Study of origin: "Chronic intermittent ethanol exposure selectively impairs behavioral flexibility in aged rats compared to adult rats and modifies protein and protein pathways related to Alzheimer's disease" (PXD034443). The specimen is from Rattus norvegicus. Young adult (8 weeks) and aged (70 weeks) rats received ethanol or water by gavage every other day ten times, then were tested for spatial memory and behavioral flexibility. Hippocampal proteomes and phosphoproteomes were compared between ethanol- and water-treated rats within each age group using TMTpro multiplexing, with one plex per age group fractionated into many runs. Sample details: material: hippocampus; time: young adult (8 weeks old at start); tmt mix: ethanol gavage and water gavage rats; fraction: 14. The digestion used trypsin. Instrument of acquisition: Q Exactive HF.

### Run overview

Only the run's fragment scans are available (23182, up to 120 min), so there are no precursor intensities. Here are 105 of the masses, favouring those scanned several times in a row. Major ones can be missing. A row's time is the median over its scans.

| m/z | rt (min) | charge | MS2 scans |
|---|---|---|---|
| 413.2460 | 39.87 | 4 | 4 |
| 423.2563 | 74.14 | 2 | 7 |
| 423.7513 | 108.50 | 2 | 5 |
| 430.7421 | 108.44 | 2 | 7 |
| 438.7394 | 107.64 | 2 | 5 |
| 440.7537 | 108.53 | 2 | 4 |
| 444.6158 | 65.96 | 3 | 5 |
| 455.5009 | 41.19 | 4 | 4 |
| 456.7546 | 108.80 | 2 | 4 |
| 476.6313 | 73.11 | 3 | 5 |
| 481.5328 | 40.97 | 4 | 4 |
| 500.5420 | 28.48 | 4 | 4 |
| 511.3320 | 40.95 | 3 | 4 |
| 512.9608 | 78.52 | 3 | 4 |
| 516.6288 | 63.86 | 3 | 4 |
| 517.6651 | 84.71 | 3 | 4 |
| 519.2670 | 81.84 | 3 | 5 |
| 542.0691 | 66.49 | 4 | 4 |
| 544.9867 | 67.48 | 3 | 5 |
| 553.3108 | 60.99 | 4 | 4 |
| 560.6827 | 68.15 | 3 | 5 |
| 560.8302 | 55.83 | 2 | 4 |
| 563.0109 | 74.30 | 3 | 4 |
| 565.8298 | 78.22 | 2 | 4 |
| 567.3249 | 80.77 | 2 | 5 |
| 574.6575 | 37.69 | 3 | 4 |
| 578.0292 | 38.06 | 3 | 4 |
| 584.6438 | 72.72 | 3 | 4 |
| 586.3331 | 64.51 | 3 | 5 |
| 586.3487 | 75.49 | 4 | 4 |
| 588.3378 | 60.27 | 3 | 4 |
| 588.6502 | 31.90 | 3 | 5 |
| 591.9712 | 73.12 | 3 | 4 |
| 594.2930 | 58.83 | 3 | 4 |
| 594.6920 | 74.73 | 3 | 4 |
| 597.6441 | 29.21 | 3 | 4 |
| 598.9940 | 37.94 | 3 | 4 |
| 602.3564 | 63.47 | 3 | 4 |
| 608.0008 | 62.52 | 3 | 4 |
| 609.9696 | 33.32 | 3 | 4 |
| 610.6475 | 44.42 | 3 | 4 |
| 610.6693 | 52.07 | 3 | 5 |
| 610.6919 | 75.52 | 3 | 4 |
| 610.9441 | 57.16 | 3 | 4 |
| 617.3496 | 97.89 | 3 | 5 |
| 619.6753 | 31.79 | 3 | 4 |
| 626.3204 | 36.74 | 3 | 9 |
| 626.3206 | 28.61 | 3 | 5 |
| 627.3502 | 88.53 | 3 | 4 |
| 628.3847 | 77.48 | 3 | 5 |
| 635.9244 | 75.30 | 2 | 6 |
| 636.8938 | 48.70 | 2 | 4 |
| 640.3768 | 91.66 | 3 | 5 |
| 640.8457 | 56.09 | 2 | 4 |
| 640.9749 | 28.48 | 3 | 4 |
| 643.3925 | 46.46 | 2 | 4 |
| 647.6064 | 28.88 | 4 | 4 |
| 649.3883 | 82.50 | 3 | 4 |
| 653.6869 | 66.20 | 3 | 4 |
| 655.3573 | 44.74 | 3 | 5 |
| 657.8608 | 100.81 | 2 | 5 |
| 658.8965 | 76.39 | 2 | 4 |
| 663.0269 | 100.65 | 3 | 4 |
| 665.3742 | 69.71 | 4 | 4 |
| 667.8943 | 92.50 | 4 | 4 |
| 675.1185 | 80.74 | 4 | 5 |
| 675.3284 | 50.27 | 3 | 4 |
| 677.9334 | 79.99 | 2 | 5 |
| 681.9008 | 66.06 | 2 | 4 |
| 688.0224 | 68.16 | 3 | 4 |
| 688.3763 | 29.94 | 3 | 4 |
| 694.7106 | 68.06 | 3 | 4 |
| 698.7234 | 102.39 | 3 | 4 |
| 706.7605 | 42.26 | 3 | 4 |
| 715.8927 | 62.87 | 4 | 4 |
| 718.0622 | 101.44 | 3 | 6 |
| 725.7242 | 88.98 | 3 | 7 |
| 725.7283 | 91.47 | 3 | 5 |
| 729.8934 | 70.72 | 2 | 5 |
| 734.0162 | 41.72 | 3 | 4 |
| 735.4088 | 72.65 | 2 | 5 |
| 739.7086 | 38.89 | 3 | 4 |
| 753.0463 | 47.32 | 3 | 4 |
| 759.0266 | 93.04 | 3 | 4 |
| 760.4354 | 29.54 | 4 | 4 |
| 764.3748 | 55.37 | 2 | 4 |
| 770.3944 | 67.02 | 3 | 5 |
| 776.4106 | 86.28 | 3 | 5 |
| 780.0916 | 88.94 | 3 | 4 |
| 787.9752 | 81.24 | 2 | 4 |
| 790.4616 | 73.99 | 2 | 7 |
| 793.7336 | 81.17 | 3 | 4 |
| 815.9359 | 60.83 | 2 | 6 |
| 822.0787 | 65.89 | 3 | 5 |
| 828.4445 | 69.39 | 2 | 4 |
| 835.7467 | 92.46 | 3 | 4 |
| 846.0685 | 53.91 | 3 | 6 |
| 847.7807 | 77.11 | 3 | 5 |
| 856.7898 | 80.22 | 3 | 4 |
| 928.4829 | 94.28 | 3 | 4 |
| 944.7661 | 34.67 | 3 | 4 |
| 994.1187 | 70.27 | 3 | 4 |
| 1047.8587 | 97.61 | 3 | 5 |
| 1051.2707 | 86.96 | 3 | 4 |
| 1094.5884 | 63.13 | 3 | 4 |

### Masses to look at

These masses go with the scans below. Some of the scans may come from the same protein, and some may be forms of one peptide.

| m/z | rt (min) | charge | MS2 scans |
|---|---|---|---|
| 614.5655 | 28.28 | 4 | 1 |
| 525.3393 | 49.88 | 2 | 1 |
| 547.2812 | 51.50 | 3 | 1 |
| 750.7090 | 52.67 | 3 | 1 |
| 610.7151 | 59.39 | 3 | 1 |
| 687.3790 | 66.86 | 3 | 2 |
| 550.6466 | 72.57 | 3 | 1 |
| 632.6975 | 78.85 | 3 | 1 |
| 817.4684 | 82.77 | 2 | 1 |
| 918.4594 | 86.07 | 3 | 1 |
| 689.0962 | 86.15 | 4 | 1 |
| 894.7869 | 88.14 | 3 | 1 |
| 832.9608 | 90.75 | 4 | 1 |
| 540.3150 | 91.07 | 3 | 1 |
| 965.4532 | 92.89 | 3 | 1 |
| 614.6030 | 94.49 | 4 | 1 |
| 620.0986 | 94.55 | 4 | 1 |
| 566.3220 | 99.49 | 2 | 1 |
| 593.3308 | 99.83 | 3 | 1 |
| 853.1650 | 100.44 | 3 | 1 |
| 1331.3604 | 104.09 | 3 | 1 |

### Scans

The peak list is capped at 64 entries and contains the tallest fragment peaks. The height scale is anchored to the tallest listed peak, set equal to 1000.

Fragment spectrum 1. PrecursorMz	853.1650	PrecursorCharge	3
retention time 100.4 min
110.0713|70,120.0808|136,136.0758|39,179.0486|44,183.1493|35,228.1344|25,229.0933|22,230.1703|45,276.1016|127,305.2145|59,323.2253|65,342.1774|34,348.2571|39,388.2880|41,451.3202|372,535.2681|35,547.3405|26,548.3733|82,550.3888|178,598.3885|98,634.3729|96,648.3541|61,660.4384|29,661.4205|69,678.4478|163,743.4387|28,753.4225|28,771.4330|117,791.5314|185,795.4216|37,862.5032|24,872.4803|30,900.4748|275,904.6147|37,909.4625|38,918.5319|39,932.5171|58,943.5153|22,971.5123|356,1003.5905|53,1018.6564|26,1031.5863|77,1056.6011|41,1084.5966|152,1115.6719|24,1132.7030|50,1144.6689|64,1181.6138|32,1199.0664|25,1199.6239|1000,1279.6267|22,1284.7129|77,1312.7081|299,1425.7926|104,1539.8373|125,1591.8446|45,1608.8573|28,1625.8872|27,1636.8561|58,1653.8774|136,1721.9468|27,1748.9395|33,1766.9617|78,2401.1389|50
Call: [+304.2071]-EISHEAIDLINNLLQVK[+304.2071]
Match probability: 0.99
Other contenders: -
From: Serine/threonine-protein kinase D1 (Prkd1, Q9WTQ1)
Peaks accounted for: 1199.6239 = b8; 451.3202 = y1; 971.5123 = b6; 1312.7081 = b9; 900.4748 = b5; 791.5314 = y4; 550.3888 = y2; 678.4478 = y3; 1084.5966 = b7; 1653.8774 = b12; 1539.8373 = b11; 771.4330 = b4; 1425.7926 = b10; 634.3729 = b3; 1766.9617 = b13; 1284.7129 = a9; 110.0713 = Imm-H; 661.4205 = y3-NH3; 305.2145 = cleaved tag; 1636.8561 = b12-NH3; 1132.7030 = y7; 1056.6011 = a7; 904.6147 = y5; 342.1774 = int. INN; 1748.9395 = b13-H2O; 1181.6138 = b8-H2O; 872.4803 = a5; 660.4384 = y3-H2O; 743.4387 = a4; 753.4225 = b4-H2O; 1625.8872 = a12; 1018.6564 = y6; 547.3405 = b2; 228.1344 = int. IN; 1115.6719 = y7-NH3; 229.0933 = int. NN; 943.5153 = a6

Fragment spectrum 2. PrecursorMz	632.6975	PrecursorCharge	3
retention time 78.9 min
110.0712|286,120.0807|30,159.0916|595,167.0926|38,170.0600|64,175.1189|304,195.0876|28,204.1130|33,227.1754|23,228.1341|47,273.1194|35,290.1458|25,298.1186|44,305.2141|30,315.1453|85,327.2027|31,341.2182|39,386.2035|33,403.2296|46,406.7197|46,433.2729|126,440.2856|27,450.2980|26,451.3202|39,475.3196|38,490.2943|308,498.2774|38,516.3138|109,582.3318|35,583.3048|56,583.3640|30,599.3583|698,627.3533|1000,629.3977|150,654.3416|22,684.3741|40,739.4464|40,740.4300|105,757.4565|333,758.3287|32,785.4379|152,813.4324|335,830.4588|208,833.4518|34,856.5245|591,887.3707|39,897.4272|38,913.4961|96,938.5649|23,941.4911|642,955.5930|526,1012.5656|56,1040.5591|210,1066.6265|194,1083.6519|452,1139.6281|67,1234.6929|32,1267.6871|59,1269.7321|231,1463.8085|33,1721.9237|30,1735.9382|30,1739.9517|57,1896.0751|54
Call: [+304.2071]-QGHWQVVQLLLDR
Match probability: 0.99
Other contenders: -
From: Protein TANC1 (Tanc1, Q6F6B3)
Peaks accounted for: 627.3533 = b3; 599.3583 = a3; 941.4911 = b5; 159.0916 = Imm-W; 856.5245 = y7; 955.5930 = y8; 1083.6519 = y9; 813.4324 = b4; 757.4565 = y6; 490.2943 = b2; 175.1189 = y1; 110.0712 = Imm-H; 1269.7321 = y10; 1040.5591 = b6; 1066.6265 = y9-NH3; 785.4379 = a4; 629.3977 = y5; 433.2729 = b1; 516.3138 = y4; 740.4300 = y6-NH3; 913.4961 = a5; 315.1453 = int. WQ; 1139.6281 = b7; 1267.6871 = b8; 1012.5656 = a6; 1896.0751 = precursor; 228.1341 = int. QV; 403.2296 = y3; 739.4464 = y6-H2O; 341.2182 = int. VQL; 167.0926 = int. GH-CO; 273.1194 = y2-NH3; 1463.8085 = y12; 386.2035 = y3-NH3; 327.2027 = int. QVV; 305.2141 = cleaved tag; 195.0876 = int. GH; 440.2856 = int. VVQL; 290.1458 = y2; 938.5649 = y8-NH3; 227.1754 = int. LL

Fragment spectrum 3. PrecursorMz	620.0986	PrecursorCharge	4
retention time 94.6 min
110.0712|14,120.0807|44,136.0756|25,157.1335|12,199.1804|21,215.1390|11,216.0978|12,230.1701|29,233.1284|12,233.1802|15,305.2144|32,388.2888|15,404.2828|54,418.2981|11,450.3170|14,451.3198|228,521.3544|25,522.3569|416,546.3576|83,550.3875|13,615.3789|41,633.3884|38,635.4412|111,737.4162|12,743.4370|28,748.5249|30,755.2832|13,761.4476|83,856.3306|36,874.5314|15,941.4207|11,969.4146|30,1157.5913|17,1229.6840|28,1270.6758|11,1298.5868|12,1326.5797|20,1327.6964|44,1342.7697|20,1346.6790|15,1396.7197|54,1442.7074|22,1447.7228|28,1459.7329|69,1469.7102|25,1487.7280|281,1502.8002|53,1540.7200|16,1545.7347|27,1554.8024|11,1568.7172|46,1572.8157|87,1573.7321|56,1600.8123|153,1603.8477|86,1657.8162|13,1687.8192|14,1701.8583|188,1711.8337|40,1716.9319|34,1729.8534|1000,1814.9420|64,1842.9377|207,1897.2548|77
Call: none found

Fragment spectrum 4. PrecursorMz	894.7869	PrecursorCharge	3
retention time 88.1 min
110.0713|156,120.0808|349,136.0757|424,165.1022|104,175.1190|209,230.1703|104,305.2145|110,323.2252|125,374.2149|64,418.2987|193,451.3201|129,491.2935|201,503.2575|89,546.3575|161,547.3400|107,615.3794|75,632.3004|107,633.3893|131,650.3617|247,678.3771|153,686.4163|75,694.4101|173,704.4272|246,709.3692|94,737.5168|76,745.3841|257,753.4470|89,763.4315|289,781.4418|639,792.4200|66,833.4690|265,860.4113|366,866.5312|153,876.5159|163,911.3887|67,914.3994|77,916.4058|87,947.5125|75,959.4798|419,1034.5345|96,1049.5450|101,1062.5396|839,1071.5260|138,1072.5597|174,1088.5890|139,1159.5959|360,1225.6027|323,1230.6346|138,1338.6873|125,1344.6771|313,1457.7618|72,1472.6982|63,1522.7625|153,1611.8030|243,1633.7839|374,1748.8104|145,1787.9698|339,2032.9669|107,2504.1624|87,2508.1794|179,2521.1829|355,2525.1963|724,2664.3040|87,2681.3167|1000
Call: [+304.2071]-LQSAENDYINASLVDIEEAQR
Match probability: 0.99
Other contenders: -
From: Tyrosine-protein phosphatase non-receptor type 2 (Ptpn2, P35233)
Peaks accounted for: 1062.5396 = b7; 136.0757 = Imm-Y; 959.4798 = y8; 860.4113 = y7; 1159.5959 = y10; 1225.6027 = b8; 1344.6771 = y12; 833.4690 = b5; 745.3841 = y6; 704.4272 = b4; 175.1190 = y1; 418.2987 = b1; 1072.5597 = y9; 546.3575 = b2; 1230.6346 = y11; 633.3893 = b3; 1338.6873 = b9; 305.2145 = cleaved tag; 632.3004 = y5; 503.2575 = y4; 615.3794 = b3-H2O; 686.4163 = b4-H2O; 947.5125 = b6; 1457.7618 = y13; 374.2149 = y3

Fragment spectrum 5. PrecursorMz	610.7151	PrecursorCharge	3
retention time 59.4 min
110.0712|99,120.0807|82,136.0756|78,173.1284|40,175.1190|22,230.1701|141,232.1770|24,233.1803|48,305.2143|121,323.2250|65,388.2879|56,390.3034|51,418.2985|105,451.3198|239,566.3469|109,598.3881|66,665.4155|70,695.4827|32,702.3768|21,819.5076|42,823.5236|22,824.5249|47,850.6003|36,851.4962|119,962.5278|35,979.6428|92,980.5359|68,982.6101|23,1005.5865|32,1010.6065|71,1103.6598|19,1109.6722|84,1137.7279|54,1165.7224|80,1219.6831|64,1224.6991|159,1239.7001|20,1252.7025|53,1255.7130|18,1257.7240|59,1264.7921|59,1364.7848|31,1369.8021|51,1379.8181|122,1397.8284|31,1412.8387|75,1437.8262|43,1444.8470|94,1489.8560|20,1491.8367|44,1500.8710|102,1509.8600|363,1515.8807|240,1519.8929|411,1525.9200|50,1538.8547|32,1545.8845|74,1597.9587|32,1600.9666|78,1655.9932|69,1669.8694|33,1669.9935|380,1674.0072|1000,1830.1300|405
Call: [+304.2071]-IK[+304.2071]EWVDK[+304.2071]
Match probability: 0.99
Other contenders: -
From: Obg-like ATPase 1 (Ola1, A0JPJ7)
Peaks accounted for: 1830.1300 = precursor; 451.3198 = y1; 1379.8181 = b6; 305.2143 = cleaved tag; 851.4962 = y4; 566.3469 = y2; 418.2985 = b1; 979.6428 = b3; 1165.7224 = b4; 1412.8387 = y6; 665.4155 = y3; 980.5359 = y5; 1264.7921 = b5; 1137.7279 = a4; 390.3034 = a1; 850.6003 = b2; 962.5278 = y5-H2O

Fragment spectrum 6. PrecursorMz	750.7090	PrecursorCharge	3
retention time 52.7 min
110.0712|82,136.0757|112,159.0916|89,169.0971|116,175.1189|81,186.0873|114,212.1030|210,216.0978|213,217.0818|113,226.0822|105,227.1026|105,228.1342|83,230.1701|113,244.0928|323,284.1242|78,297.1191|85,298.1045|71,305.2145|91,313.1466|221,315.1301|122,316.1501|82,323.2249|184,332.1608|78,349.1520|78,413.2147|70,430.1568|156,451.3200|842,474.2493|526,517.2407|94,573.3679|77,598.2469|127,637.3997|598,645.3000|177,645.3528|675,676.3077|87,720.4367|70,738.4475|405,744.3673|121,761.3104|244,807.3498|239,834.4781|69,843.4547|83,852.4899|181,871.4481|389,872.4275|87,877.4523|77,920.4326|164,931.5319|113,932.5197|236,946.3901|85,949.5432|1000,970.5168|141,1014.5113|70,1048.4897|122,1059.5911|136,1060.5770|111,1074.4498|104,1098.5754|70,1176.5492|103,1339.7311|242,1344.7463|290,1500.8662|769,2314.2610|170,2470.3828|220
Call: NEADPAYGQQVQPNTWK[+304.2071]
Match probability: 0.99
Other contenders: -
From: Lipoma-preferred partner homolog (Lpp, Q5XI07)
Peaks accounted for: 949.5432 = y5; 451.3200 = y1; 637.3997 = y2; 738.4475 = y3; 244.0928 = b2; 761.3104 = b7; 932.5197 = y5-NH3; 216.0978 = a2; 212.1030 = int. PN; 852.4899 = y4; 645.3000 = int. PAYGQQ; 430.1568 = b4; 1059.5911 = y6-H2O; 598.2469 = b6; 315.1301 = b3; 169.0971 = int. PA; 186.0873 = int. GQ; 931.5319 = y5-H2O; 136.0757 = Imm-Y; 1060.5770 = y6-NH3; 226.0822 = b2-H2O; 1074.4498 = b10; 517.2407 = int. PAYGQ; 305.2145 = cleaved tag; 159.0916 = Imm-W; 946.3901 = b9; 297.1191 = b3-H2O; 228.1342 = int. QV; 349.1520 = int. YGQ; 284.1242 = int. ADP; 332.1608 = int. PAY; 298.1045 = b3-NH3; 413.2147 = int. GQQV; 720.4367 = y3-H2O; 834.4781 = y4-H2O

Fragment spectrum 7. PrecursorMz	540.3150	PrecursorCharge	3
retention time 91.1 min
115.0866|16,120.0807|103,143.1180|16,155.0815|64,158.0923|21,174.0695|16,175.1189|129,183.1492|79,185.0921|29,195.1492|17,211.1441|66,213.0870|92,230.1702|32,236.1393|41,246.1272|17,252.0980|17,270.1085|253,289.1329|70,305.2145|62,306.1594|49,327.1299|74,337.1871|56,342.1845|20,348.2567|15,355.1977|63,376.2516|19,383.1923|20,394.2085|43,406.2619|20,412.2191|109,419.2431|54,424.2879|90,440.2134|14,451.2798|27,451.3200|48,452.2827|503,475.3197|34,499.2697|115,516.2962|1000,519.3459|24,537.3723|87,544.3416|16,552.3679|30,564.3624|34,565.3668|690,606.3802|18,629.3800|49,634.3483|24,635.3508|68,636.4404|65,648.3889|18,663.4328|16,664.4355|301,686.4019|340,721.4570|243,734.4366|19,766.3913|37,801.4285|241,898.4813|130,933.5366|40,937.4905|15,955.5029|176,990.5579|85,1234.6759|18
Call: [+304.2071]-FLVGPDGIPIMR
Match probability: 0.99
Other contenders: -
From: Glutathione peroxidase 3 (Gpx3, P23764)
Peaks accounted for: 516.2962 = y4; 565.3668 = b2; 452.2827 = b1; 686.4019 = y6; 664.4355 = b3; 270.1085 = int. GPD; 721.4570 = b4; 801.4285 = y7; 955.5029 = y9; 898.4813 = y8; 175.1189 = y1; 499.2697 = y4-NH3; 120.0807 = Imm-F; 213.0870 = int. PD; 424.2879 = a1; 537.3723 = a2; 990.5579 = b7; 183.1492 = int. IP-CO; 327.1299 = int. GPDG; 289.1329 = y2-NH3; 211.1441 = int. IP; 636.4404 = a3; 155.0815 = int. GP; 305.2145 = cleaved tag; 419.2431 = y3; 306.1594 = y2; 629.3800 = y5; 933.5366 = b6; 185.0921 = int. PD-CO; 158.0923 = y1-NH3; 383.1923 = int. PDGI; 342.1845 = int. PIM; 937.4905 = y9-H2O

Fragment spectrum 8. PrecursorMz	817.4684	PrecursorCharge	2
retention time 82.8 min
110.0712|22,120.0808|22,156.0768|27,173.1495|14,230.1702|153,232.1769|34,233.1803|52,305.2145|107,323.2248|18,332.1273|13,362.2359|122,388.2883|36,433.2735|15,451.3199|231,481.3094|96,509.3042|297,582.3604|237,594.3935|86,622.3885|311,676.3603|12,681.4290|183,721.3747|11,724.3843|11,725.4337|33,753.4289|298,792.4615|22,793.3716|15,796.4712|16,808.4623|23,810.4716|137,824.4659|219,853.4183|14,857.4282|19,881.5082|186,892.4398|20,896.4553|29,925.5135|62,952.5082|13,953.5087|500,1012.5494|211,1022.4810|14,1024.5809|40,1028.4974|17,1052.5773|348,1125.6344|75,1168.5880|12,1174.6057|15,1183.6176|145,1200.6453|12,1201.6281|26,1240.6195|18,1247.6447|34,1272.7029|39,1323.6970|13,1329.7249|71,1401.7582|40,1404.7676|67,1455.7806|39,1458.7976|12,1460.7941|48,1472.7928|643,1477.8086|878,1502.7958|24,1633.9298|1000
Call: [+304.2071]-GFIMAEVMK[+304.2071]
Match probability: 0.99
Other contenders: -
From: Obg-like ATPase 1 (Ola1, A0JPJ7)
Peaks accounted for: 1633.9298 = precursor; 953.5087 = b6; 1052.5773 = b7; 622.3885 = b3; 753.4289 = b4; 509.3042 = b2; 582.3604 = y2; 451.3199 = y1; 824.4659 = b5; 1012.5494 = y6; 881.5082 = y5; 681.4290 = y3; 1183.6176 = b8; 810.4716 = y4; 362.2359 = b1; 305.2145 = cleaved tag; 481.3094 = a2; 594.3935 = a3; 1125.6344 = y7; 925.5135 = a6; 1024.5809 = a7; 1272.7029 = y8; 725.4337 = a4; 808.4623 = precursor-H2O++; 792.4615 = y4-H2O; 120.0808 = Imm-F; 796.4712 = a5; 332.1273 = int. MAE

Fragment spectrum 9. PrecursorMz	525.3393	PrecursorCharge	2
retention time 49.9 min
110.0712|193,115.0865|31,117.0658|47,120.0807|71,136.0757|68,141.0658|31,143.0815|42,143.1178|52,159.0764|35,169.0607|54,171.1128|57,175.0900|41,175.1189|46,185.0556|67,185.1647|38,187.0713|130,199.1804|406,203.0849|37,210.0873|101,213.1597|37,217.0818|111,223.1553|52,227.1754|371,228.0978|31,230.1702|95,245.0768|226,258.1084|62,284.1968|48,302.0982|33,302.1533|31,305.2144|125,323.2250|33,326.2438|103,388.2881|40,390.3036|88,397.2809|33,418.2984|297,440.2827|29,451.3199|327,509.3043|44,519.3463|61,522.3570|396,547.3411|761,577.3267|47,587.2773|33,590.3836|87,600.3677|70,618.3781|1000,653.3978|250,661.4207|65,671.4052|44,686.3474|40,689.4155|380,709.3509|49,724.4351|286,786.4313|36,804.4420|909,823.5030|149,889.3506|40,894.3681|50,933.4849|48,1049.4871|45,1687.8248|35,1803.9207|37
Call: IIVAMAK[+304.2071]
Match probability: 0.98
Other contenders: -
From: Enoyl-CoA hydratase, mitochondrial (Echs1, P14604)
Peaks accounted for: 199.1804 = a2; 522.3570 = y2; 227.1754 = b2; 451.3199 = y1; 724.4351 = y4; 653.3978 = y3; 823.5030 = y5; 305.2144 = cleaved tag; 326.2438 = b3; 284.1968 = int. IVA; 397.2809 = b4; 302.1533 = int. VAM

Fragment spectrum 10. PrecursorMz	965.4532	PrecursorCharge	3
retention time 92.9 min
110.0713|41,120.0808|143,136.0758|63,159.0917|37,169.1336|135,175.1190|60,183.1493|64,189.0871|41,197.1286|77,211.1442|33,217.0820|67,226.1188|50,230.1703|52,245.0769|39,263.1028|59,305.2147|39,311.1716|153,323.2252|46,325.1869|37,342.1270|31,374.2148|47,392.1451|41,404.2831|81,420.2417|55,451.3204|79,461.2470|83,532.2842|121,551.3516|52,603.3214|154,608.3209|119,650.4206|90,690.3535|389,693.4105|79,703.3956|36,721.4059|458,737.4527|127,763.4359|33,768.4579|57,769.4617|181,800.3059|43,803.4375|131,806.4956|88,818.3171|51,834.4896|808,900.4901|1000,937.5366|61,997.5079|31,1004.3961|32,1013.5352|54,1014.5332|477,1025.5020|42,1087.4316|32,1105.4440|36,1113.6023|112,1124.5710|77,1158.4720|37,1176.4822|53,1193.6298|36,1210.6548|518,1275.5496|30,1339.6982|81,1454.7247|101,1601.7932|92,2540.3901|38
Call: SESDSAGTTWTAVFDEPVNPLSAASGAAR
Match probability: 0.99
Other contenders: -
From: Protein phosphatase 6, regulatory subunit 2 (Ppp6r2, A0A0G2JV49)
Peaks accounted for: 900.4901 = y10; 1210.6548 = y13; 1014.5332 = y11; 690.3535 = y8; 603.3214 = y7; 311.1716 = int. PVN; 120.0808 = Imm-F; 169.1336 = int. PV-CO; 803.4375 = y9; 532.2842 = y6; 1113.6023 = y12; 1454.7247 = y15; 1601.7932 = y16; 461.2470 = y5; 1339.6982 = y14; 197.1286 = int. PV; 217.0820 = b2; 183.1493 = int. PL-CO; 175.1190 = y1; 263.1028 = int. FD; 1176.4822 = b12-H2O; 818.3171 = b9-H2O; 374.2148 = y4; 189.0871 = a2; 392.1451 = int. FDE; 245.0769 = int. DE; 159.0917 = Imm-W; 325.1869 = int. NPL; 1105.4440 = b11-H2O; 1193.6298 = y13-NH3; 211.1442 = int. PL; 1004.3961 = b10-H2O; 342.1270 = int. DEP; 997.5079 = y11-NH3; 1275.5496 = b13-H2O

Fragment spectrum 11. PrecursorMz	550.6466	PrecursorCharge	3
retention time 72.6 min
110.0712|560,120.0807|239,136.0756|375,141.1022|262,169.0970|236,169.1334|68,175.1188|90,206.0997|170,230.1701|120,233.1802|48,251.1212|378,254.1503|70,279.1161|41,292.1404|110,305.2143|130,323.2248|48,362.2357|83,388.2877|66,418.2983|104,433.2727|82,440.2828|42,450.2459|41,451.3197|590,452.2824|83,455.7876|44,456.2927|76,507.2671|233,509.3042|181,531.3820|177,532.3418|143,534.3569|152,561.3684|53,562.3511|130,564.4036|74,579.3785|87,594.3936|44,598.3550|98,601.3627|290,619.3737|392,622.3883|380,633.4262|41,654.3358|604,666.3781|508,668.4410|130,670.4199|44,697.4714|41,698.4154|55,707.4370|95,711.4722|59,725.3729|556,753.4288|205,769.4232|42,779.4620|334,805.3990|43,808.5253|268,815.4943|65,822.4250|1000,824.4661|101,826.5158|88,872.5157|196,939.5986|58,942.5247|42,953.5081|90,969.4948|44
Relative to scan 8, this peptide measures about 16.00 Da heavier. Recurring here: that scan's b1, b2, b3, b4, b5, b6 and y1. Moved by the same mass: scan 8's y2 to 598.3550.
Call: [+304.2071]-GFIMAEVM[+15.9949]K[+304.2071]
Match probability: 0.99
Other contenders: -
From: Obg-like ATPase 1 (Ola1, A0JPJ7)
Peaks accounted for: 451.3197 = y1; 622.3883 = b3; 120.0807 = Imm-F; 753.4288 = b4; 509.3042 = b2; 534.3569 = y2-CH4SO; 305.2143 = cleaved tag; 824.4661 = b5; 598.3550 = y2; 953.5081 = b6; 362.2357 = b1; 594.3936 = a3; 633.4262 = y3-CH4SO
Probable second peptide in the scan: [+304.2071]-FVDLYGAQK[+304.2071] (3+, m/z 550.32): 579.3785 = y2; 666.3781 = b3; 707.4370 = y4; 779.4620 = b4; 942.5247 = b5

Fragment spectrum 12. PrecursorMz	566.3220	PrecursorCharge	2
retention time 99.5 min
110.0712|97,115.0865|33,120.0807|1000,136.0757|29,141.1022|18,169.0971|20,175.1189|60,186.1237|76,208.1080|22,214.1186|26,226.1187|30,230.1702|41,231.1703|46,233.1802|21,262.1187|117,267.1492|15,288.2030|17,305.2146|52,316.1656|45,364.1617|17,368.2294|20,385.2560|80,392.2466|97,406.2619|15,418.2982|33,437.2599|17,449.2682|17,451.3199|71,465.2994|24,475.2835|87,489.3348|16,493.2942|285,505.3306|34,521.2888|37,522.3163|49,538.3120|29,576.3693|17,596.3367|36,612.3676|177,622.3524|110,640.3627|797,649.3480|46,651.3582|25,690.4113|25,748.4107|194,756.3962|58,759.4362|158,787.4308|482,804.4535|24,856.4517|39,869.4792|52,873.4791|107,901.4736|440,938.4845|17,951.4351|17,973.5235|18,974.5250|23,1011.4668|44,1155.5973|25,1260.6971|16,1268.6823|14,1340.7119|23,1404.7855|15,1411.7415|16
Call: [+304.2071]-STFFNVL
Match probability: 0.90
Other contenders: -
From: Obg-like ATPase 1 (Ola1, A0JPJ7)
Peaks accounted for: 120.0807 = Imm-F; 640.3627 = b3; 787.4308 = b4; 901.4736 = b5; 493.2942 = b2; 612.3676 = a3; 759.4362 = a4; 262.1187 = int. FN; 622.3524 = b3-H2O; 873.4791 = a5; 392.2466 = b1; 475.2835 = b2-H2O; 186.1237 = int. NV-CO; 305.2146 = cleaved tag; 231.1703 = y2; 214.1186 = int. NV; 465.2994 = a2

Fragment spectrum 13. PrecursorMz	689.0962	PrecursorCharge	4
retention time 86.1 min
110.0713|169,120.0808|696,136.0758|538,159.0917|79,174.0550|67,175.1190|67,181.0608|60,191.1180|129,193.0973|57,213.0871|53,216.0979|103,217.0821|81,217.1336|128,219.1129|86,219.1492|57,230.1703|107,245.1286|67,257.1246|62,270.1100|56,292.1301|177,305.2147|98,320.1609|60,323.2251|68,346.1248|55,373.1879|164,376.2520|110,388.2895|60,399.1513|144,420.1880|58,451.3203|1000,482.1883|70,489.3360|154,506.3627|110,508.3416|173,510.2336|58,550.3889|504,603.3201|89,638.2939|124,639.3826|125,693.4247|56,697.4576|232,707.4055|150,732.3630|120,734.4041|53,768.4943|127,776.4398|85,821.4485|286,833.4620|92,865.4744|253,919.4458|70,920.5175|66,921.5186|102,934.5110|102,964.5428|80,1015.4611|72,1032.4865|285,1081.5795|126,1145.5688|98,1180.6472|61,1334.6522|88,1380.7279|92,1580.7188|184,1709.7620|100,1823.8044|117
Call: AFYQQPDADTIGYVASEEAFVK[+304.2071]
Match probability: 0.90
Other contenders: -
From: Clathrin light chain B (Cltb, P08082)
Peaks accounted for: 451.3203 = y1; 120.0808 = Imm-F; 136.0758 = Imm-Y; 550.3889 = y2; 697.4576 = y3; 399.1513 = int. PDAD; 191.1180 = a2; 768.4943 = y4; 638.2939 = b5; 305.2147 = cleaved tag; 219.1129 = b2; 320.1609 = int. GYV; 420.1880 = int. YQQ; 510.2336 = b4; 346.1248 = int. SEE

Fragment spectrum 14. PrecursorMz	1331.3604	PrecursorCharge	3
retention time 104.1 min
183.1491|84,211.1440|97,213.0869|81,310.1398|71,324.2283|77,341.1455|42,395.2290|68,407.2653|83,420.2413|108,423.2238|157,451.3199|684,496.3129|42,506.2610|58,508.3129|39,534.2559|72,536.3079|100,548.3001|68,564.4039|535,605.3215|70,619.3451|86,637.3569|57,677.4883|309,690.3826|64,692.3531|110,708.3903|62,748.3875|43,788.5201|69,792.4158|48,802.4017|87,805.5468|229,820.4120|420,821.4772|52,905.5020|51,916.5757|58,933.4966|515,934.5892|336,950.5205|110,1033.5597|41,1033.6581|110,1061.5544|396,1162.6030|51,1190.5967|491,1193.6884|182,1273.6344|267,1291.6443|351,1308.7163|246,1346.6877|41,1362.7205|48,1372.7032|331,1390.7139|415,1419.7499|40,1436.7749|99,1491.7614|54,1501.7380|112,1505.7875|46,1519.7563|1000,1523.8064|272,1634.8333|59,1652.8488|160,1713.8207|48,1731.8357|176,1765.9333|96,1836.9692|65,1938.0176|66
Call: [+304.2071]-DQGSQLQETVEPDPLLTALESQDC[+57.0215]VEQLLK[+304.2071]
Match probability: 0.99
Other contenders: -
From: Protein phosphatase 6, regulatory subunit 2 (Ppp6r2, A0A0G2JV49)
Peaks accounted for: 1519.7563 = b11; 451.3199 = y1; 564.4039 = y2; 933.4966 = b6; 1190.5967 = b8; 820.4120 = b5; 1390.7139 = b10; 1061.5544 = b7; 1291.6443 = b9; 934.5892 = y5; 1372.7032 = b10-H2O; 677.4883 = y3; 1523.8064 = y10; 1273.6344 = b9-H2O; 1308.7163 = y8; 805.5468 = y4; 1193.6884 = y7; 1731.8357 = b13; 1652.8488 = y11; 423.2238 = int. PDPL; 1501.7380 = b11-H2O; 1033.6581 = y6; 692.3531 = b4; 420.2413 = b1; 536.3079 = int. PDPLL; 1436.7749 = y9; 211.1440 = int. PL; 1765.9333 = y12; 802.4017 = b5-H2O; 183.1491 = int. PL-CO; 213.0869 = int. PD; 324.2283 = int. PLL; 310.1398 = int. PDP; 605.3215 = b3; 788.5201 = y4-NH3; 548.3001 = b2; 1938.0176 = y14; 1836.9692 = y13; 1634.8333 = y11-H2O; 916.5757 = y5-H2O; 637.3569 = int. PDPLLT; 1491.7614 = a11; 1162.6030 = a8; 905.5020 = a6; 1713.8207 = b13-H2O; 792.4158 = a5; 1362.7205 = a10; 1505.7875 = y10-H2O; 496.3129 = int. PLLTA; 1033.5597 = a7; 1419.7499 = y9-NH3

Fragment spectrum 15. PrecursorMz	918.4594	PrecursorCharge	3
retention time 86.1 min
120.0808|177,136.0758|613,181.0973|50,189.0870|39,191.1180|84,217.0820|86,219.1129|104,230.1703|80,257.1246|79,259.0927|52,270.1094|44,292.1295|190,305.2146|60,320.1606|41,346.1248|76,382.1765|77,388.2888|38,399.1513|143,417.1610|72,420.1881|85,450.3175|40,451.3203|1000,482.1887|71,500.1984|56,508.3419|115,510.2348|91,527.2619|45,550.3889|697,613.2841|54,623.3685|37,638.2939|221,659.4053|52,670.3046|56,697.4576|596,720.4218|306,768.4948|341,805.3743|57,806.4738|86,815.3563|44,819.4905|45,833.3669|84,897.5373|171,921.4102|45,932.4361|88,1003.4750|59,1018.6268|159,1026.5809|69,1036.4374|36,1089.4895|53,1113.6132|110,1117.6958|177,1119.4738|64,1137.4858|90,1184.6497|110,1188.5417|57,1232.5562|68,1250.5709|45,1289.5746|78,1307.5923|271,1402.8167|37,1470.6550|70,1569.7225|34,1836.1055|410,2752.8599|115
Same neutral mass as scan 13, at another charge and at about the same time. The peaks in common include that scan's b2, b4, b5, y1, y2, y3 and y4.
Call: AFYQQPDADTIGYVASEEAFVK[+304.2071]
Match probability: 0.99
Other contenders: -
From: Clathrin light chain B (Cltb, P08082)
Peaks accounted for: 451.3203 = y1; 550.3889 = y2; 136.0758 = Imm-Y; 697.4576 = y3; 768.4948 = y4; 1307.5923 = b12; 638.2939 = b5; 292.1295 = int. YQ; 120.0808 = Imm-F; 897.5373 = y5; 399.1513 = int. PDAD; 1184.6497 = y8; 1113.6132 = y7; 219.1129 = b2; 510.2348 = b4; 1137.4858 = b10; 217.0820 = int. DT; 420.1881 = int. YQQ; 191.1180 = a2; 257.1246 = int. QQ; 1289.5746 = b12-H2O; 382.1765 = b3; 346.1248 = int. SEE; 417.1610 = int. ASEE; 1470.6550 = b13; 1026.5809 = y6; 1232.5562 = b11-H2O; 1119.4738 = b10-H2O; 305.2146 = cleaved tag; 500.1984 = int. PDADT; 613.2841 = int. PDADTI; 259.0927 = int. EE; 921.4102 = b8; 1250.5709 = b11; 320.1606 = int. GYV; 189.0870 = int. DT-CO; 1036.4374 = b9; 1569.7225 = b14

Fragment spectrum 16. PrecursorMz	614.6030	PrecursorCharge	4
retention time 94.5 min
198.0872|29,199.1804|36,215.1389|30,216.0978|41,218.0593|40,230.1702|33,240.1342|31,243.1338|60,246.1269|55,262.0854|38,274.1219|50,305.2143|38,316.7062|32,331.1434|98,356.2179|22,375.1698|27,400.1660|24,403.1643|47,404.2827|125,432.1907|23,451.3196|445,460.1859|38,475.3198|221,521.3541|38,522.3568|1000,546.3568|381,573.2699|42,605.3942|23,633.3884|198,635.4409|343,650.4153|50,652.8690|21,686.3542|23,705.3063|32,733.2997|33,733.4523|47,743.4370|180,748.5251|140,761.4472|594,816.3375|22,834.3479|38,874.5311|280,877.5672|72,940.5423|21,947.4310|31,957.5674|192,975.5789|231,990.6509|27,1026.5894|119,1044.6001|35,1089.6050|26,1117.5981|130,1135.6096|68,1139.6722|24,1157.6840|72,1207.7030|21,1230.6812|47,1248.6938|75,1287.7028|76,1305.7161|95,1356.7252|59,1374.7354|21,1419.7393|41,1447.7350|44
Call: [+304.2071]-VAASQLTC[+57.0215]LGC[+57.0215]LELIAK[+304.2071]
Match probability: 0.99
Other contenders: -
From: UDP-N-acetylglucosamine--peptide N-acetylglucosaminyltransferase 110 kDa subunit (Ogt, P56558)
Peaks accounted for: 522.3568 = y2; 761.4472 = b5; 451.3196 = y1; 546.3568 = b3; 635.4409 = y3; 874.5311 = b6; 975.5789 = b7; 475.3198 = b2; 633.3884 = b4; 957.5674 = b7-H2O; 743.4370 = b5-H2O; 748.5251 = y4; 1117.5981 = b8-H2O; 404.2827 = b1; 331.1434 = int. C[+57.0215]LG; 1305.7161 = b10; 1287.7028 = b10-H2O; 1248.6938 = b9; 877.5672 = y5; 1135.6096 = b8; 243.1338 = int. LE; 246.1269 = int. C[+57.0215]L-CO; 274.1219 = int. C[+57.0215]L; 403.1643 = int. C[+57.0215]LE; 1230.6812 = b9-H2O; 733.4523 = a5; 1447.7350 = b11-H2O; 216.0978 = int. SQ; 218.0593 = int. GC[+57.0215]; 305.2143 = cleaved tag; 460.1859 = int. GC[+57.0215]LE; 262.0854 = int. TC[+57.0215]; 215.1389 = int. LT; 198.0872 = int. SQ-H2O; 990.6509 = y6; 375.1698 = int. LTC[+57.0215]; 432.1907 = int. TC[+57.0215]LG; 605.3942 = a4; 356.2179 = int. LEL; 1207.7030 = y8

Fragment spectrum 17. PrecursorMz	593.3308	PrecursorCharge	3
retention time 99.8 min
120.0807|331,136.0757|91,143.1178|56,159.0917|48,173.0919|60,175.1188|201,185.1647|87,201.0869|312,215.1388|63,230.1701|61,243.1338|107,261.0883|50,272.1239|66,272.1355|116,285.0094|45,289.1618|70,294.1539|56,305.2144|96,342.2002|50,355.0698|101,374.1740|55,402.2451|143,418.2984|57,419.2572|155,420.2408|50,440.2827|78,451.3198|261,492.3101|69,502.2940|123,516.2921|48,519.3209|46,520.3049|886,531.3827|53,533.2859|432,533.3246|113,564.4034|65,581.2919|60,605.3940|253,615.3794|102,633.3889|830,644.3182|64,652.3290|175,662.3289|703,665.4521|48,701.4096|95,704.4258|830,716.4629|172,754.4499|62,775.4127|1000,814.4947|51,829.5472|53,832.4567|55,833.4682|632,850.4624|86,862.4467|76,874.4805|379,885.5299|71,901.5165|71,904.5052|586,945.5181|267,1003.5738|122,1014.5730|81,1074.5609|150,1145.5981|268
Call: [+304.2071]-NTIAEAVIEMINR
Match probability: 0.99
Other contenders: -
From: UDP-N-acetylglucosamine--peptide N-acetylglucosaminyltransferase 110 kDa subunit (Ogt, P56558)
Peaks accounted for: 775.4127 = y6; 520.3049 = b2; 633.3889 = b3; 704.4258 = b4; 662.3289 = y5; 833.4682 = b5; 904.5052 = b6; 533.2859 = y4; 874.4805 = y7; 201.0869 = int. AE; 1145.5981 = y10; 945.5181 = y8; 605.3940 = a3; 175.1188 = y1; 419.2572 = b1; 1074.5609 = y9; 402.2451 = y3; 502.2940 = b2-H2O; 1003.5738 = b7; 272.1355 = y2-NH3; 243.1338 = int. IE; 615.3794 = b3-H2O; 305.2144 = cleaved tag; 289.1618 = y2; 492.3101 = a2; 272.1239 = int. AEA; 644.3182 = y5-H2O; 215.1388 = int. TI; 173.0919 = int. AE-CO; 374.1740 = int. IEM; 261.0883 = int. EM; 342.2002 = int. VIE

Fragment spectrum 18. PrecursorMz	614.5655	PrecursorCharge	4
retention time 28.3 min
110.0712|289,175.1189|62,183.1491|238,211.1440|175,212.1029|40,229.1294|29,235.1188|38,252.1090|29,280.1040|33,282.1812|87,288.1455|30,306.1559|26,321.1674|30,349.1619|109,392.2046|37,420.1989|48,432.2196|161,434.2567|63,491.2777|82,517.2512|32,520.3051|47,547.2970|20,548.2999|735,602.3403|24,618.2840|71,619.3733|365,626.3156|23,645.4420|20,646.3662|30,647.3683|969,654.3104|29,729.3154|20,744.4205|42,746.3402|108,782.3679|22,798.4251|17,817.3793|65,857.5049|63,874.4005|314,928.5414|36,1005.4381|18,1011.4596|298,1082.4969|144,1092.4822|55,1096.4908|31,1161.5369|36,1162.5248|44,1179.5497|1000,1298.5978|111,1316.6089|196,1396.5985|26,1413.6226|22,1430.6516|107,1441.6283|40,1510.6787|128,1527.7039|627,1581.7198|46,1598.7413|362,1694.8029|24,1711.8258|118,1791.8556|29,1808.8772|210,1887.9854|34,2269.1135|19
Call: [+304.2071]-EGGVPLAPNHPAHGAQADQER
Match probability: 0.99
Other contenders: -
From: Autophagy-related protein 13 (Atg13, A0A8I5Y5V4)
Peaks accounted for: 1179.5497 = y11; 647.3683 = b4; 548.2999 = b3; 1527.7039 = y14; 619.3733 = a4; 1598.7413 = y15; 874.4005 = y8; 1011.4596 = y9; 110.0712 = Imm-H; 183.1491 = int. PL-CO; 1808.8772 = y17; 1316.6089 = y12; 211.1440 = int. PL; 432.2196 = y3; 1082.4969 = y10; 1510.6787 = y14-NH3; 1711.8258 = y16; 1298.5978 = y12-H2O; 349.1619 = int. PNH; 746.3402 = y6; 1430.6516 = y13; 282.1812 = int. PLA; 491.2777 = b2; 618.2840 = y5; 817.3793 = y7; 857.5049 = b6; 434.2567 = b1; 175.1189 = y1; 420.1989 = int. APNH; 520.3051 = a3; 1581.7198 = y15-NH3; 1162.5248 = y11-NH3; 744.4205 = b5; 212.1029 = int. PN; 235.1188 = int. HP; 1161.5369 = y11-H2O; 928.5414 = b7; 517.2512 = int. PNHPA; 252.1090 = int. NH; 1791.8556 = y17-NH3; 654.3104 = int. PNHPAH; 306.1559 = int. HPA; 1694.8029 = y16-NH3; 1413.6226 = y13-NH3; 729.3154 = y6-NH3

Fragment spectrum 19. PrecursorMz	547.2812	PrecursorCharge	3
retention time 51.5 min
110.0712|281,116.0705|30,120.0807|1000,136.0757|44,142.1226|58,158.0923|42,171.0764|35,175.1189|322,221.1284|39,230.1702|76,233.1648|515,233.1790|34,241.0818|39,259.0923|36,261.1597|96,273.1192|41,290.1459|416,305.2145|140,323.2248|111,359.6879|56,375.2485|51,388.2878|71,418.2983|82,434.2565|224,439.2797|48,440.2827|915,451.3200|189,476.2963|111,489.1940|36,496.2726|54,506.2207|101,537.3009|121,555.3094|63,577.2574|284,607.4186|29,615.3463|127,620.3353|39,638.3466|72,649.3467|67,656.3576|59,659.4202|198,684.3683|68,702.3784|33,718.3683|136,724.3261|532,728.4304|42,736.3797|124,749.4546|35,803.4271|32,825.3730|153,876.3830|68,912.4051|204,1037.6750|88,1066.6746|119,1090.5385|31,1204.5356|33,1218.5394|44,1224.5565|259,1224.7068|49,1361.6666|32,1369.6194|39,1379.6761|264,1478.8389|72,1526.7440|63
Call: [+304.2071]-LFYSTFATDDR
Match probability: 0.99
Other contenders: -
From: Enoyl-CoA hydratase, mitochondrial (Echs1, P14604)
Peaks accounted for: 120.0807 = Imm-F; 724.3261 = y6; 290.1459 = y2; 175.1189 = y1; 577.2574 = y5; 912.4051 = y8; 825.3730 = y7; 305.2145 = cleaved tag; 506.2207 = y4; 418.2983 = b1; 136.0757 = Imm-Y; 158.0923 = y1-NH3; 728.4304 = b3; 273.1192 = y2-NH3; 489.1940 = y4-NH3; 1204.5356 = y10-H2O

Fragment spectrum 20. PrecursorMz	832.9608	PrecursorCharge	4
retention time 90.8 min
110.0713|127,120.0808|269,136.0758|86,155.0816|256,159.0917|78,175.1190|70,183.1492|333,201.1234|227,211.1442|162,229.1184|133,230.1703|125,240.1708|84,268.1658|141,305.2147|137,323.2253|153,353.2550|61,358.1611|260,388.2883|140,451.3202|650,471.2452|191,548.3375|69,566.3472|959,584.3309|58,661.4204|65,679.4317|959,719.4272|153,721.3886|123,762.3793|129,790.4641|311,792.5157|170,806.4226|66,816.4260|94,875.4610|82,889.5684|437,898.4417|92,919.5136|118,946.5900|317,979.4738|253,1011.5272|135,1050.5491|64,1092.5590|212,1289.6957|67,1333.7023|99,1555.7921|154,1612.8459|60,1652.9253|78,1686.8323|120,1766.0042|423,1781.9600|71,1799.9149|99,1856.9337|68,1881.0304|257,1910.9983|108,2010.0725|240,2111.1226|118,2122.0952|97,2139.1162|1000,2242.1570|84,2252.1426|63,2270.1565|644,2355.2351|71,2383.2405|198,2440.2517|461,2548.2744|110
Call: DIEIIHEELQLK[+304.2071]DEEMIGPIIDK[+304.2071]
Match probability: 0.99
Other contenders: -
From: Obg-like ATPase 1 (Ola1, A0JPJ7)
Peaks accounted for: 2139.1162 = b15; 566.3472 = y2; 679.4317 = y3; 451.3202 = y1; 2270.1565 = b16; 2440.2517 = b18; 889.5684 = y5; 1766.0042 = b12; 183.1492 = int. PI-CO; 946.5900 = y6; 790.4641 = int. LK[+304.2071]DE; 358.1611 = b3; 1881.0304 = b13; 155.0816 = int. GP; 979.4738 = b8; 2010.0725 = b14; 201.1234 = a2; 1092.5590 = b9; 2383.2405 = b17; 471.2452 = b4; 792.5157 = y4; 211.1442 = int. PI; 268.1658 = int. IGP; 305.2147 = cleaved tag; 229.1184 = b2; 110.0713 = Imm-H; 721.3886 = b6; 2111.1226 = a15; 1333.7023 = b11; 2122.0952 = b15-NH3; 2242.1570 = a16; 2355.2351 = a17; 548.3375 = y2-H2O; 806.4226 = int. K[+304.2071]DEE; 661.4204 = y3-H2O; 2252.1426 = b16-H2O; 584.3309 = b5

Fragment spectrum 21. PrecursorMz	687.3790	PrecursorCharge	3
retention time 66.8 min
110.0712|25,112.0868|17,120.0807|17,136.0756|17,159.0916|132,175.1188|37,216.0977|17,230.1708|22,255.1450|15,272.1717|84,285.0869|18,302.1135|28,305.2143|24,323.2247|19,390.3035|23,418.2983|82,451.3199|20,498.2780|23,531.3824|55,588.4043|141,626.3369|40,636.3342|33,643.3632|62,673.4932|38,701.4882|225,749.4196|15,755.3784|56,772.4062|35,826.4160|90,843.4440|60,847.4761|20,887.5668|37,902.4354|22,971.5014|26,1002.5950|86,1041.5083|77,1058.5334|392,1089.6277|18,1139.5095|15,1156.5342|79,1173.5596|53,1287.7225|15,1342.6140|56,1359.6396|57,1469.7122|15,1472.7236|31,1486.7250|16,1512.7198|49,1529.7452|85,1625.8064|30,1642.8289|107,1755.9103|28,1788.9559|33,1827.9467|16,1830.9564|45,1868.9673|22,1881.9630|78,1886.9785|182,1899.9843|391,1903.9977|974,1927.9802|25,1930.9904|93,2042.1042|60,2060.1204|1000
Call: [+304.2071]-LIGLWDSQAEQSRPR
Match probability: 0.99
Other contenders: -
From: Polyamine oxidase (Paox, A0A8I6AEP5)
Peaks accounted for: 2060.1204 = precursor; 1058.5334 = y9; 701.4882 = b4; 588.4043 = b3; 159.0916 = Imm-W; 1642.8289 = y14; 826.4160 = y7-NH3; 1002.5950 = b6; 1529.7452 = y13; 272.1717 = y2; 418.2983 = b1; 1156.5342 = y10-NH3; 1041.5083 = y9-NH3; 643.3632 = y5; 843.4440 = y7; 1359.6396 = y11; 755.3784 = y6-NH3; 1342.6140 = y11-NH3; 531.3824 = b2; 1173.5596 = y10; 1512.7198 = y13-NH3; 626.3369 = y5-NH3; 673.4932 = a4; 175.1188 = y1; 887.5668 = b5; 772.4062 = y6; 1788.9559 = b13; 1472.7236 = y12; 1625.8064 = y14-NH3; 302.1135 = int. WD; 971.5014 = y8; 305.2143 = cleaved tag; 390.3035 = a1; 498.2780 = y4-NH3; 1868.9673 = b14-NH3; 1089.6277 = b7; 216.0977 = int. SQ; 112.0868 = Imm-R-NH3; 255.1450 = y2-NH3

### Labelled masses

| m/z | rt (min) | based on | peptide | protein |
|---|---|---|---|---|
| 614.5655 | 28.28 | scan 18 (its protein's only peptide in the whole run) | [+304.2071]-EGGVPLAPNHPAHGAQADQER | Atg13 (rests on one peptide) |
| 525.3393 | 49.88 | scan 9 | IIVAMAK[+304.2071] | Echs1 |
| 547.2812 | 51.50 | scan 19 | [+304.2071]-LFYSTFATDDR | Echs1 |
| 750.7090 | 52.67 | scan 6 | NEADPAYGQQVQPNTWK[+304.2071] | Lpp |
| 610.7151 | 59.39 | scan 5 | [+304.2071]-IK[+304.2071]EWVDK[+304.2071] | Ola1 |
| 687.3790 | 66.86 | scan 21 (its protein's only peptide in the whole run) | [+304.2071]-LIGLWDSQAEQSRPR | Paox (rests on one peptide) |
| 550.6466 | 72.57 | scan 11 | [+304.2071]-GFIMAEVM[+15.9949]K[+304.2071] | Ola1 |
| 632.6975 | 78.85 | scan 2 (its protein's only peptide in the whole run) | [+304.2071]-QGHWQVVQLLLDR | Tanc1 (rests on one peptide) |
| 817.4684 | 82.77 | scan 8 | [+304.2071]-GFIMAEVMK[+304.2071] | Ola1 |
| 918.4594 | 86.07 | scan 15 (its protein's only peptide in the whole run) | AFYQQPDADTIGYVASEEAFVK[+304.2071] | Cltb (rests on one peptide) |
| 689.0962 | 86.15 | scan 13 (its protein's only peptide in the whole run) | AFYQQPDADTIGYVASEEAFVK[+304.2071] | Cltb (rests on one peptide) |
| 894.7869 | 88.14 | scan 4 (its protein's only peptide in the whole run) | [+304.2071]-LQSAENDYINASLVDIEEAQR | Ptpn2 (rests on one peptide) |
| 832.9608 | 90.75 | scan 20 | DIEIIHEELQLK[+304.2071]DEEMIGPIIDK[+304.2071] | Ola1 |
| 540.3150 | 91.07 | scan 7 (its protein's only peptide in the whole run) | [+304.2071]-FLVGPDGIPIMR | Gpx3 (rests on one peptide) |
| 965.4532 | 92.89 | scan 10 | SESDSAGTTWTAVFDEPVNPLSAASGAAR | Ppp6r2 |
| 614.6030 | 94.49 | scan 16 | [+304.2071]-VAASQLTC[+57.0215]LGC[+57.0215]LELIAK[+304.2071] | Ogt |
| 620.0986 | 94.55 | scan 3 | unassigned | - |
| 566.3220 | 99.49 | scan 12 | [+304.2071]-STFFNVL | Ola1 |
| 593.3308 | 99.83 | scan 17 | [+304.2071]-NTIAEAVIEMINR | Ogt |
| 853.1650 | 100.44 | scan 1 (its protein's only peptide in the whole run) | [+304.2071]-EISHEAIDLINNLLQVK[+304.2071] | Prkd1 (rests on one peptide) |
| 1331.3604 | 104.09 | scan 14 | [+304.2071]-DQGSQLQETVEPDPLLTALESQDC[+57.0215]VEQLLK[+304.2071] | Ppp6r2 |

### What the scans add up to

- Scans 5, 8, 11, 12 and 20: 4 peptides of Obg-like ATPase 1 (Ola1, A0JPJ7). These scans cover residues 36-42, 144-166, 247-253 and 341-349 of its 396 residues.
- Scans 9 and 19: 2 peptides of Enoyl-CoA hydratase, mitochondrial (Echs1, P14604). These scans cover residues 235-241 and 262-272 of its 290 residues.
- Scans 10 and 14: 2 peptides of Protein phosphatase 6, regulatory subunit 2 (Ppp6r2, A0A0G2JV49). These scans cover residues 224-253 and 705-733 of its 949 residues.
- Scans 16 and 17: 2 peptides of UDP-N-acetylglucosamine--peptide N-acetylglucosaminyltransferase 110 kDa subunit (Ogt, P56558). These scans cover residues 770-782 and 945-961 of its 1036 residues.